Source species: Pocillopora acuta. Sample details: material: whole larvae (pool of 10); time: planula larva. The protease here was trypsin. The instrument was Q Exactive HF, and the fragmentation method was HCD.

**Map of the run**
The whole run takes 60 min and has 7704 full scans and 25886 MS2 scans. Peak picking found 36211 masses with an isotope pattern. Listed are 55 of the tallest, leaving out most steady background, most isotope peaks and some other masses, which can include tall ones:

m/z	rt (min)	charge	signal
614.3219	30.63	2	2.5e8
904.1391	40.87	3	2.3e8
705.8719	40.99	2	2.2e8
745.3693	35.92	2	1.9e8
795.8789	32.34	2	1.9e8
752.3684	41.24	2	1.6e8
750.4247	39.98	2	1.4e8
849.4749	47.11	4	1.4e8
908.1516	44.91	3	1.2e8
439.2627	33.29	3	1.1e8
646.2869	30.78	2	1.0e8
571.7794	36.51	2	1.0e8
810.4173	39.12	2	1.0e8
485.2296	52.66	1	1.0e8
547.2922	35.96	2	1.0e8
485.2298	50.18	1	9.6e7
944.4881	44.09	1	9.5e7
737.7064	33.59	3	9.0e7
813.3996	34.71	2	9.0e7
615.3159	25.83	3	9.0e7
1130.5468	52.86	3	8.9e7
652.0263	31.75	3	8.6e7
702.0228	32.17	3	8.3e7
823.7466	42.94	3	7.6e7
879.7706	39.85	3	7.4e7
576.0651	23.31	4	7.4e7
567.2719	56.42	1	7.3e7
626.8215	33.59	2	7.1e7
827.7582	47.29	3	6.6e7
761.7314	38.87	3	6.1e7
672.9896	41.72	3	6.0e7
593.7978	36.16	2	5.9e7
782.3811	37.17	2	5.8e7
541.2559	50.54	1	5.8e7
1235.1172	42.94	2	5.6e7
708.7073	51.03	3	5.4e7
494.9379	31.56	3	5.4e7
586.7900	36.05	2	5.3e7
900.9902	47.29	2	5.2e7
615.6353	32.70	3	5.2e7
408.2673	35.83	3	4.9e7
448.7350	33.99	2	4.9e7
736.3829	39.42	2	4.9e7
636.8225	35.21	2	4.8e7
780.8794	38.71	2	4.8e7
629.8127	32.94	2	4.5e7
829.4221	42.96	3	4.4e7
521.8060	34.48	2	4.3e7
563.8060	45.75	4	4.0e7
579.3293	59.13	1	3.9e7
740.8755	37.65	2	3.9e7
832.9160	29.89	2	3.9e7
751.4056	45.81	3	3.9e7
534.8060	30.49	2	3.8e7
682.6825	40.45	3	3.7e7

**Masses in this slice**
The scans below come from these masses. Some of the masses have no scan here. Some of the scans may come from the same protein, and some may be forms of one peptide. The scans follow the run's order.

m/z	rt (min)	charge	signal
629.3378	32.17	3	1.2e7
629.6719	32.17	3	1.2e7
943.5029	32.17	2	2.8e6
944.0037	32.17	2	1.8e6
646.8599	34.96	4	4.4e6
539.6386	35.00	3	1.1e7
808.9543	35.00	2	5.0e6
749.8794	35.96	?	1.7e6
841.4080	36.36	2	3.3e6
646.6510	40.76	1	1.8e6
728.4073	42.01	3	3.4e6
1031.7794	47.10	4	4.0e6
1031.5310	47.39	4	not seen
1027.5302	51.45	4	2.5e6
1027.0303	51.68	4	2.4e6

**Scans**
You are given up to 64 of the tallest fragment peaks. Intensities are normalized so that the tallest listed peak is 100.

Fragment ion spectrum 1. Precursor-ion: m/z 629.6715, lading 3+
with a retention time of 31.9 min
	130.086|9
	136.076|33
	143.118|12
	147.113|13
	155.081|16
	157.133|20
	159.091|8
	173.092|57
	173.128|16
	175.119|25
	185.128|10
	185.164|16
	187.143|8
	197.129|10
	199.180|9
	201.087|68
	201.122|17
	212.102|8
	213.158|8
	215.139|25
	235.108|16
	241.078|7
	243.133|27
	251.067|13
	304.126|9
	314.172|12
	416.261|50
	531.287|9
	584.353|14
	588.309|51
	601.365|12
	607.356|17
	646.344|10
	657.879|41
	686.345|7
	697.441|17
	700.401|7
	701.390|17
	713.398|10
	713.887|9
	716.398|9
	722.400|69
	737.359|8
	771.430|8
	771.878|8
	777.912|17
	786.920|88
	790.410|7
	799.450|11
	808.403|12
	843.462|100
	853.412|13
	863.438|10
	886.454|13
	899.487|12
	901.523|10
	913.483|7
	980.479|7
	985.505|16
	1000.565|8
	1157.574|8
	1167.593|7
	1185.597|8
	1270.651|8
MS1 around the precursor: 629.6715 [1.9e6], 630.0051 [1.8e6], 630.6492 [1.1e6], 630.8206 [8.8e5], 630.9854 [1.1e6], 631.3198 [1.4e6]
Peptide candidates:
  AELEETGRVLSIGDGIAR isolated at M+1	99%
Source protein: ATP synthase subunit alpha (PMEA_00011103, A0AAU9VMV7, Pocillopora meandrina)
What each peak is: 175.119: y1 | 416.261: y4 | 531.287: y5 | 588.309: y6 | 701.390: y7 | 901.523: y9 | 1000.565: y10 | 607.356: y12^2+ | 657.879: y13^2+ | 722.400: y14^2+ | 786.920: y15^2+ | 843.462: y16^2+ | 201.087: b2 | 314.172: b3 | 985.505: b9 | 1185.597: b11 | 713.398: y14-H2O^2+ | 713.887: y14-NH3^2+ | 777.912: y15-H2O^2+ | 1167.593: b11-H2O | 173.092: a2 | 157.133: int IA-CO | 173.128: int LS-CO | 185.128: int IA | 185.164: int VL-CO | 201.122: int LS | 213.158: int VL | 215.139: int EL-CO | 243.133: int EL

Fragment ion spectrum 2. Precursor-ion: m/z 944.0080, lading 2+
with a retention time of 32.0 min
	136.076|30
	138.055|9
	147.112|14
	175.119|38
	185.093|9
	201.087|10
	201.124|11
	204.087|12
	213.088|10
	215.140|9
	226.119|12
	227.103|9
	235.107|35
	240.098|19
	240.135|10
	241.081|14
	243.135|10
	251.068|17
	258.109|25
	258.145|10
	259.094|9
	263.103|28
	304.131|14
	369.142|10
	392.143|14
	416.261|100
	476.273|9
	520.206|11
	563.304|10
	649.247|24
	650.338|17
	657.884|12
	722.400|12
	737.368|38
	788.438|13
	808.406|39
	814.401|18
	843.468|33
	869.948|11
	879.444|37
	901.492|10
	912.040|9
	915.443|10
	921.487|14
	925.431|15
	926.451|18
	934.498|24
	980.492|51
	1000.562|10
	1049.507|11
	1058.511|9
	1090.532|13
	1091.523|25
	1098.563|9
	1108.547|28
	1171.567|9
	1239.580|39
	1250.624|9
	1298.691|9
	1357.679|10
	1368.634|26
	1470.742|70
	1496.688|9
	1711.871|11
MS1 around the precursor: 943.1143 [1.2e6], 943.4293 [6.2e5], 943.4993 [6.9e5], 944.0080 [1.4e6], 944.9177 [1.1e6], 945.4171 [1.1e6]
Peptide candidates:
  AELEETGRVLSIGDGIAR isolated at M+1	90%
Source protein: ATP synthase subunit alpha (PMEA_00011103, A0AAU9VMV7, Pocillopora meandrina)
What each peak is: 175.119: y1 | 416.261: y4 | 788.438: y8 | 1000.562: y10 | 657.884: y13^2+ | 722.400: y14^2+ | 843.468: y16^2+ | 201.087: b2 | 1098.563: b10 | 1298.691: b12 | 1470.742: b14 | 1711.871: b17 | 934.498: parent-H2O^2+ | 240.135: int SIG-H2O | 258.145: int SIG

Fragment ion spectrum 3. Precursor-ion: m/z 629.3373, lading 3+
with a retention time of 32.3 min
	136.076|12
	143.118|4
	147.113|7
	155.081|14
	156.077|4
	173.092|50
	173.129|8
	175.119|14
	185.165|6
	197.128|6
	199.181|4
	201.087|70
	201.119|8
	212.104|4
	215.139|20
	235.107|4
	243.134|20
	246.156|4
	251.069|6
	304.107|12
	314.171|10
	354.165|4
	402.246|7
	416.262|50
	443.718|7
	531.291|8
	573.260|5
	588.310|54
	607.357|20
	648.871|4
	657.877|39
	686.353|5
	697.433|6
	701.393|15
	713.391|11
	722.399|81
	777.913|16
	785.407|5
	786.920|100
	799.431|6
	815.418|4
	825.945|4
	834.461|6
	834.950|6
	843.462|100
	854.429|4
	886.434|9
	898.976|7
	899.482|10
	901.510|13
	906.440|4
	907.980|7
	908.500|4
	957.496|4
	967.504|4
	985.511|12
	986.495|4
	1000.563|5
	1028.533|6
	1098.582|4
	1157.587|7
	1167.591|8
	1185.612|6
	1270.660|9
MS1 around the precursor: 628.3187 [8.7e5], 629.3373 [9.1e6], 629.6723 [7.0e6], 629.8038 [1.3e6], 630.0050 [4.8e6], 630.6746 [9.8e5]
Peptide candidates:
  AELEETGRVLSIGDGIAR	99%
Source protein: ATP synthase subunit alpha (PMEA_00011103, A0AAU9VMV7, Pocillopora meandrina)
What each peak is: 175.119: y1 | 246.156: y2 | 416.262: y4 | 531.291: y5 | 588.310: y6 | 701.393: y7 | 901.510: y9 | 607.357: y12^2+ | 657.877: y13^2+ | 722.399: y14^2+ | 786.920: y15^2+ | 843.462: y16^2+ | 907.980: y17^2+ | 201.087: b2 | 314.171: b3 | 886.434: b8 | 443.718: b8^2+ | 1098.582: b10 | 1185.612: b11 | 648.871: y13-H2O^2+ | 713.391: y14-H2O^2+ | 777.913: y15-H2O^2+ | 834.461: y16-H2O^2+ | 834.950: y16-NH3^2+ | 898.976: y17-H2O^2+ | 1167.591: b11-H2O | 173.092: a2 | 215.139: int EL-CO | 243.134: int EL | 899.482: y17-H2O^2+ M+1

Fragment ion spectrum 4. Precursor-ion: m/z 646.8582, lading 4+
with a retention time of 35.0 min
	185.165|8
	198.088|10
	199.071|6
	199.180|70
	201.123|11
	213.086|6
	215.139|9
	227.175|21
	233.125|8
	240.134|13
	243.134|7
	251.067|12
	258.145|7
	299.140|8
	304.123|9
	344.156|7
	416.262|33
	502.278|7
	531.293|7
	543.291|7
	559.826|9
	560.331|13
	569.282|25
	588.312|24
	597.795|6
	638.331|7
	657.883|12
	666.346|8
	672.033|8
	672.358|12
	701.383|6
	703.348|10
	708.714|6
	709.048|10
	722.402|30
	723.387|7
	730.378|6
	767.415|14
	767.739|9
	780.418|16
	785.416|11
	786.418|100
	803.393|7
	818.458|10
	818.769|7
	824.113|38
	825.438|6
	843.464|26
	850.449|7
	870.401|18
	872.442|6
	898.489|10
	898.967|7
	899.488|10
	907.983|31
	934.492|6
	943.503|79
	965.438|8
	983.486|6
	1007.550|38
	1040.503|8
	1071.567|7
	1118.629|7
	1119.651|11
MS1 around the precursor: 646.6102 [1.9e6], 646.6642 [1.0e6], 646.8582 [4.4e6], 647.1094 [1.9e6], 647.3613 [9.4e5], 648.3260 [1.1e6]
Peptide candidates:
  ILGSAQKAELEETGRVLSIGDGIAR isolated at M+1	98%
Source protein: ATP synthase subunit alpha (PMEA_00011103, A0AAU9VMV7, Pocillopora meandrina)
What each peak is: 416.262: y4 | 531.293: y5 | 588.312: y6 | 701.383: y7 | 657.883: y13^2+ | 722.402: y14^2+ | 843.464: y16^2+ | 907.983: y17^2+ | 943.503: y18^2+ | 1007.550: y19^2+ | 672.033: y19^3+ | 1071.567: y20^2+ | 767.415: y22^3+ | 786.418: y23^3+ | 824.113: y24^3+ | 227.175: b2 | 898.489: b9 | 723.387: b21^3+ | 898.967: y17-H2O^2+ | 899.488: y17-NH3^2+ | 934.492: y18-H2O^2+ | 199.180: a2 | 201.123: int LS | 215.139: int EL-CO | 240.134: int LGS-H2O | 243.134: int EL | 258.145: int LGS | 344.156: int GSAQ

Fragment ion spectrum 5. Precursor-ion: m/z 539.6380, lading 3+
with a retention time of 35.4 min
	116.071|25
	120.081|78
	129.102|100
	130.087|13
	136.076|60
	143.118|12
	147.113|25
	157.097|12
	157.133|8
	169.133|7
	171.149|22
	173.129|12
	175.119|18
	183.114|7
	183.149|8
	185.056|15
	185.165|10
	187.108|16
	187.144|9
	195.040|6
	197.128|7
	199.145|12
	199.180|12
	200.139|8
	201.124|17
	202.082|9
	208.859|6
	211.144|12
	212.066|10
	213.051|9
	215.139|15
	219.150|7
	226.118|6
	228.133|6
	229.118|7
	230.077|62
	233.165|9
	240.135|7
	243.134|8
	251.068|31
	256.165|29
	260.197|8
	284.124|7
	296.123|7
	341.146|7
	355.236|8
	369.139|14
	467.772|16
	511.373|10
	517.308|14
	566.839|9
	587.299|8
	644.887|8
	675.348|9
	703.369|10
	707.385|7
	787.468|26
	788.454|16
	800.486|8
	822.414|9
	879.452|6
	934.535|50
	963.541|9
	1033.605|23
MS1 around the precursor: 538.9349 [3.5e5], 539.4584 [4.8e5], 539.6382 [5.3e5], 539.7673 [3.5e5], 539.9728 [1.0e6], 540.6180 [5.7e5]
Peptide candidates:
  DNVGVVVFGNDKLIK	99%
Source protein: ATP synthase subunit alpha (PMEA_00011103, A0AAU9VMV7, Pocillopora meandrina)
What each peak is: 147.113: y1 | 260.197: y2 | 187.144: y3^2+ | 787.468: y7 | 934.535: y8 | 467.772: y8^2+ | 1033.605: y9 | 517.308: y9^2+ | 566.839: y10^2+ | 644.887: y12^2+ | 230.077: b2 | 129.102: y1-H2O | 130.087: y1-NH3 | 212.066: b2-H2O | 213.051: b2-NH3 | 369.139: b4-NH3 | 202.082: a2 | 256.165: int VGV | 355.236: int VGVV | 120.081: imm F

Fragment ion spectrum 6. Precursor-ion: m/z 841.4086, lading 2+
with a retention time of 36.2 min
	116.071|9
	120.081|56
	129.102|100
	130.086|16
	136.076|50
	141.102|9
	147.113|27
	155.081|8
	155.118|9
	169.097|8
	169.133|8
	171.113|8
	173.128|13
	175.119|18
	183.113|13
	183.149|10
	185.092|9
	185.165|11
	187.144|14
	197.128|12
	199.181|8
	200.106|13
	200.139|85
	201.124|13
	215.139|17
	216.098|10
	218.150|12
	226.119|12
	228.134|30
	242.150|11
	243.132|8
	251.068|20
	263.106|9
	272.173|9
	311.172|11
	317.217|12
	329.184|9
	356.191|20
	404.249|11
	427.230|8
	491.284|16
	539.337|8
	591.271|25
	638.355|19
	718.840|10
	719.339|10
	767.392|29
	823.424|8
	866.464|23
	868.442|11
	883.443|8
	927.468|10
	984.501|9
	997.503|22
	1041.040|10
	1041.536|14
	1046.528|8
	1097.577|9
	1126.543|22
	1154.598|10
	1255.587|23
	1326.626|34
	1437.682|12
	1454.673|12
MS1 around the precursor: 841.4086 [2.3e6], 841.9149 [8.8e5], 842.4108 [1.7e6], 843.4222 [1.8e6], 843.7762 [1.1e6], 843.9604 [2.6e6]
Peptide candidates:
  NIQAEEMVEFSSGLK	99%
Source protein: ATP synthase subunit alpha (PMEA_00011103, A0AAU9VMV7, Pocillopora meandrina)
What each peak is: 147.113: y1 | 317.217: y3 | 404.249: y4 | 491.284: y5 | 638.355: y6 | 767.392: y7 | 866.464: y8 | 997.503: y9 | 1126.543: y10 | 1255.587: y11 | 1326.626: y12 | 1454.673: y13 | 228.134: b2 | 356.191: b3 | 427.230: b4 | 129.102: y1-H2O | 130.086: y1-NH3 | 718.840: y13-H2O^2+ | 719.339: y13-NH3^2+ | 200.139: a2 | 171.113: int GL | 242.150: int IQ | 120.081: imm F

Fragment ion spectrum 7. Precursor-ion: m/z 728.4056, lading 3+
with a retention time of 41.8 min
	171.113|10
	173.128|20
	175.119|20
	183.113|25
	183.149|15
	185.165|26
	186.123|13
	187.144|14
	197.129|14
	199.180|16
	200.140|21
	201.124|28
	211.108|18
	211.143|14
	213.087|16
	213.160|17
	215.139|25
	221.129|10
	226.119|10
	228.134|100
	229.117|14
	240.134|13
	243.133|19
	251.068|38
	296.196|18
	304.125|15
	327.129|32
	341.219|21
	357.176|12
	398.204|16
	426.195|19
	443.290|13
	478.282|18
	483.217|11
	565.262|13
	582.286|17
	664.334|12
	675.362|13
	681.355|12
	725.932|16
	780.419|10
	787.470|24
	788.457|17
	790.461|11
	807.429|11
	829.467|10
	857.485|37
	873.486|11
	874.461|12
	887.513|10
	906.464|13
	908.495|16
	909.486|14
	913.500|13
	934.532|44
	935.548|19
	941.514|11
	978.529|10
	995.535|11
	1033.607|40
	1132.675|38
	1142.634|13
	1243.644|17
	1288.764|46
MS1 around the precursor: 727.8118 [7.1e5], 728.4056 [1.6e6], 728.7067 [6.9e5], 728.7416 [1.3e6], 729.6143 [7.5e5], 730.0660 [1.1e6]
Relative to scan 5, the neutral mass is about 566.30 Da heavier. Recurring here: that scan's y3^2+, y7, y8 and y9.
Peptide candidates:
  LNLEPDNVGVVVFGNDKLIK	90%
Source protein: ATP synthase subunit alpha (PMEA_00011103, A0AAU9VMV7, Pocillopora meandrina)
What each peak is: 187.144: y3^2+ | 787.470: y7 | 934.532: y8 | 1033.607: y9 | 1132.675: y10 | 1288.764: y12 | 857.485: y16^2+ | 228.134: b2 | 341.219: b3 | 913.500: y17-NH3^2+ | 211.108: b2-NH3 | 664.334: b6-H2O | 200.140: a2 | 327.129: int PDN | 357.176: int NLE | 483.217: int PDNVG | 582.286: int PDNVGV

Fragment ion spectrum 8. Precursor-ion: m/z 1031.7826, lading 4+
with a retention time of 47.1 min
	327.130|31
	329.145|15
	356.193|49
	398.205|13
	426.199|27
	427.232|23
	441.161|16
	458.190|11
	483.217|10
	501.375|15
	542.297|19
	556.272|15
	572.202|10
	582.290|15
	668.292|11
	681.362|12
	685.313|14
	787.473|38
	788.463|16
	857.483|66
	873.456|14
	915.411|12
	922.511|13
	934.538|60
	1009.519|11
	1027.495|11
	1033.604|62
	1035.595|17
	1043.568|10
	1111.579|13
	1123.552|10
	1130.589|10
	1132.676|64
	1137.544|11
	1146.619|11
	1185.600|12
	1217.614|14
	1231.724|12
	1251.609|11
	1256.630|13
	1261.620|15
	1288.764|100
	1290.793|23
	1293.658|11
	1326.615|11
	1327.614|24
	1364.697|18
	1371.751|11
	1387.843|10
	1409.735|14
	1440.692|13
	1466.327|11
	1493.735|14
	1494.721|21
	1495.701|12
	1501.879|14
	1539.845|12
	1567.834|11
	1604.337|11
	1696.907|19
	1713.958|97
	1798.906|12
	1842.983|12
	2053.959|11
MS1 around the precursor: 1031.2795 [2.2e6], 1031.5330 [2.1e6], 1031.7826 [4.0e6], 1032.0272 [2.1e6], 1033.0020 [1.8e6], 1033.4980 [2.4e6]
Peptide candidates:
  NIQAEEMVEFSSGLKGM[Oxidation]ALNLEPDNVGVVVFGNDKLIK isolated at M+3	60%
  NIQAEEMVEFSSGLKGM[Oxidation]ALN[Deamidated]LEPDNVGVVVFGNDKLIK isolated at M+2	20%
  NIQAEEM[Oxidation]VEFSSGLKGMALNLEPDNVGVVVFGNDKLIK isolated at M+3	10%
Source protein: ATP synthase subunit alpha (PMEA_00011103, A0AAU9VMV7, Pocillopora meandrina)
What each peak is for the first candidate: 501.375: y4 | 787.473: y7 | 934.538: y8 | 1033.604: y9 | 1132.676: y10 | 1231.724: y11 | 1288.764: y12 | 1387.843: y13 | 1501.879: y14 | 1713.958: y16 | 857.483: y16^2+ | 1842.983: y17 | 356.193: b3 | 427.232: b4 | 556.272: b5 | 685.313: b6 | 915.411: b8 | 1696.907: y16-NH3 | 668.292: b6-NH3 | 327.130: int PDN | 329.145: int QAE | 426.199: int PDNV | 458.190: int QAEE | 483.217: int PDNVG | 582.290: int PDNVGV

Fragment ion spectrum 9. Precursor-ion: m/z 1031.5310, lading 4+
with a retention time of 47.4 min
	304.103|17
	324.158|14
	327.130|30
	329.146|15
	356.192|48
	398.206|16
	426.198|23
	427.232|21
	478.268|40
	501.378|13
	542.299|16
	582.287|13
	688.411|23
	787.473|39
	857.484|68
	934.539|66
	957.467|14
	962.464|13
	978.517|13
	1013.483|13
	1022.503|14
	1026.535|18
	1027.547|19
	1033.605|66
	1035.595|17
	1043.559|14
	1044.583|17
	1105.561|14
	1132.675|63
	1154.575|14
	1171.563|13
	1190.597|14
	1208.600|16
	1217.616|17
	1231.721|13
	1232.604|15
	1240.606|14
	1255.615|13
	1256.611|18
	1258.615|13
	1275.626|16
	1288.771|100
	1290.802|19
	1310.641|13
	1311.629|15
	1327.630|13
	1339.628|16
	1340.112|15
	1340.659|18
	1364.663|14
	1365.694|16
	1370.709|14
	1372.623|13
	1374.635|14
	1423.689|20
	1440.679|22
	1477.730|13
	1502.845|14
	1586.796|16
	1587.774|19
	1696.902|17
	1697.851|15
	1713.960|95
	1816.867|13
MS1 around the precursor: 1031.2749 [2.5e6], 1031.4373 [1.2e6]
Peptide candidates:
  NIQAEEM[Oxidation]VEFSSGLKGMALNLEPDNVGVVVFGNDKLIK isolated at M+2	55%
  NIQAEEMVEFSSGLKGM[Oxidation]ALNLEPDNVGVVVFGNDKLIK isolated at M+2	30%
Source protein: ATP synthase subunit alpha (PMEA_00011103, A0AAU9VMV7, Pocillopora meandrina)
What each peak is for the first candidate: 501.378: y4 | 787.473: y7 | 934.539: y8 | 1033.605: y9 | 1132.675: y10 | 1288.771: y12 | 1713.960: y16 | 857.484: y16^2+ | 356.192: b3 | 427.232: b4 | 1310.641: b24^2+ | 1026.535: parent-H2O^4+ | 327.130: int PDN | 329.146: int QAE | 426.198: int PDNV | 582.287: int PDNVGV

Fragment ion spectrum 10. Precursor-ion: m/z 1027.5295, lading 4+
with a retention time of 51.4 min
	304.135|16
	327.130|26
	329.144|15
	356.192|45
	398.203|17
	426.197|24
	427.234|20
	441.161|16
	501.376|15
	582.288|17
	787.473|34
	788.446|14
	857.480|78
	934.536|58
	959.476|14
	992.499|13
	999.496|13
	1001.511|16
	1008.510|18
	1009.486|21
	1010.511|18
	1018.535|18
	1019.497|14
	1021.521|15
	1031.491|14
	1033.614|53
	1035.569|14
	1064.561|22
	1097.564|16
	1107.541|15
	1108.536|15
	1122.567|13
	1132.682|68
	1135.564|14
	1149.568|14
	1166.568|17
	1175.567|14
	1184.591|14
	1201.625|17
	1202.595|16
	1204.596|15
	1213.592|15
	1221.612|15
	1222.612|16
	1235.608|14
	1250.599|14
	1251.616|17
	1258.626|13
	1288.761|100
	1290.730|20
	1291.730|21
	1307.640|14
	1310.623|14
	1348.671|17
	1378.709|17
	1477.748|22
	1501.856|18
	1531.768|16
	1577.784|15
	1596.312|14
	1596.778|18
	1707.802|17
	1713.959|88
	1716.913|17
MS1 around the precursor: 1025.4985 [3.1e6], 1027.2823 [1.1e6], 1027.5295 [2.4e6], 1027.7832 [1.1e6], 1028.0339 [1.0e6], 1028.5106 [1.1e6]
Peptide candidates:
  NIQAEEMVEFSSGLKGMALNLEPDNVGVVVFGNDKLIK isolated at M+2	85%
Source protein: ATP synthase subunit alpha (PMEA_00011103, A0AAU9VMV7, Pocillopora meandrina)
What each peak is: 501.376: y4 | 787.473: y7 | 934.536: y8 | 1033.614: y9 | 1132.682: y10 | 1288.761: y12 | 1501.856: y14 | 1713.959: y16 | 857.480: y16^2+ | 1035.569: y19^2+ | 356.192: b3 | 427.234: b4 | 1009.486: b19-H2O^2+ | 1577.784: b30-NH3^2+ | 327.130: int PDN | 329.144: int QAE | 426.197: int PDNV | 582.288: int PDNVGV

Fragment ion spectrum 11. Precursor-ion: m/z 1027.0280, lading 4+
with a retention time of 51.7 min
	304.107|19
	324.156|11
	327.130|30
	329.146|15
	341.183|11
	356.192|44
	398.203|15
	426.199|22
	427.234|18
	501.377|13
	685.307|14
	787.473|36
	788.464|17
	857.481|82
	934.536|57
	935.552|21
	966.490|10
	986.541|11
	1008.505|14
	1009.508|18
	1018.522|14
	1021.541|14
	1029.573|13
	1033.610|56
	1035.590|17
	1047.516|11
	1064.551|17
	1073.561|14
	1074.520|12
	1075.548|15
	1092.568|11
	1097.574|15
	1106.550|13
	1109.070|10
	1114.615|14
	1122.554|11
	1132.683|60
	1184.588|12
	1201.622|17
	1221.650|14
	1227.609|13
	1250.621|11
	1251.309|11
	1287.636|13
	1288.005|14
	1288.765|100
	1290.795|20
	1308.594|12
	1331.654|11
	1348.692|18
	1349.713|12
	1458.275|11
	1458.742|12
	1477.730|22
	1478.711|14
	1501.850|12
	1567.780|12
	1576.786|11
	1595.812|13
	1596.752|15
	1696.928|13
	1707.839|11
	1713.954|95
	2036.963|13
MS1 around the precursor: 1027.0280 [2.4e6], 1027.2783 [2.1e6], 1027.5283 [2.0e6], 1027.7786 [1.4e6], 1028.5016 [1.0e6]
Against scan 7, this peptide measures about 1921.89 Da heavier. Recurring here: that scan's y7, y8, y9, y10, y12 and y16^2+.
Peptide candidates:
  NIQAEEMVEFSSGLKGMALNLEPDNVGVVVFGNDKLIK	90%
Source protein: ATP synthase subunit alpha (PMEA_00011103, A0AAU9VMV7, Pocillopora meandrina)
What each peak is: 501.377: y4 | 787.473: y7 | 934.536: y8 | 1033.610: y9 | 1132.683: y10 | 1288.765: y12 | 1501.850: y14 | 1713.954: y16 | 857.481: y16^2+ | 1221.650: y23^2+ | 1250.621: y35^3+ | 356.192: b3 | 427.234: b4 | 685.307: b6 | 1696.928: y16-NH3 | 1009.508: b19-H2O^2+ | 1478.711: b28-NH3^2+ | 327.130: int PDN | 329.146: int QAE | 426.199: int PDNV

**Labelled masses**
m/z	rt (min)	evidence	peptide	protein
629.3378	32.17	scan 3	AELEETGRVLSIGDGIAR	ATP synthase subunit alpha (A0AAU9VMV7)
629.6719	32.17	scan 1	AELEETGRVLSIGDGIAR isolated at M+1	ATP synthase subunit alpha (A0AAU9VMV7)
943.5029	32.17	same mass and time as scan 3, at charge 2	AELEETGRVLSIGDGIAR	ATP synthase subunit alpha (A0AAU9VMV7)
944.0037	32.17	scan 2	AELEETGRVLSIGDGIAR isolated at M+1	ATP synthase subunit alpha (A0AAU9VMV7)
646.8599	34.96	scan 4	ILGSAQKAELEETGRVLSIGDGIAR isolated at M+1	ATP synthase subunit alpha (A0AAU9VMV7)
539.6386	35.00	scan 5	DNVGVVVFGNDKLIK	ATP synthase subunit alpha (A0AAU9VMV7)
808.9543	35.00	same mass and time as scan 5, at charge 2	DNVGVVVFGNDKLIK	ATP synthase subunit alpha (A0AAU9VMV7)
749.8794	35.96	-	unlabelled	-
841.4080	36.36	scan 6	NIQAEEMVEFSSGLK	ATP synthase subunit alpha (A0AAU9VMV7)
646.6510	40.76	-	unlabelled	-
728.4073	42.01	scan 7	LNLEPDNVGVVVFGNDKLIK	ATP synthase subunit alpha (A0AAU9VMV7)
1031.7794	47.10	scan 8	NIQAEEMVEFSSGLKGM[Oxidation]ALNLEPDNVGVVVFGNDKLIK isolated at M+3 (modification uncertain)	ATP synthase subunit alpha (A0AAU9VMV7)
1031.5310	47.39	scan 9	NIQAEEM[Oxidation]VEFSSGLKGMALNLEPDNVGVVVFGNDKLIK isolated at M+2 (site uncertain)	ATP synthase subunit alpha (A0AAU9VMV7)
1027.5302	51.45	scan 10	NIQAEEMVEFSSGLKGMALNLEPDNVGVVVFGNDKLIK isolated at M+2	ATP synthase subunit alpha (A0AAU9VMV7)
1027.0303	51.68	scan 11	NIQAEEMVEFSSGLKGMALNLEPDNVGVVVFGNDKLIK	ATP synthase subunit alpha (A0AAU9VMV7)

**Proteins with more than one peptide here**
- Scans 1, 2, 3, 4, 5, 6, 7, 8, 9, 10 and 11: 6 peptides of ATP synthase subunit alpha (PMEA_00011103, A0AAU9VMV7, Pocillopora meandrina). These scans cover residues 59-83 and 89-126 of its 552 residues.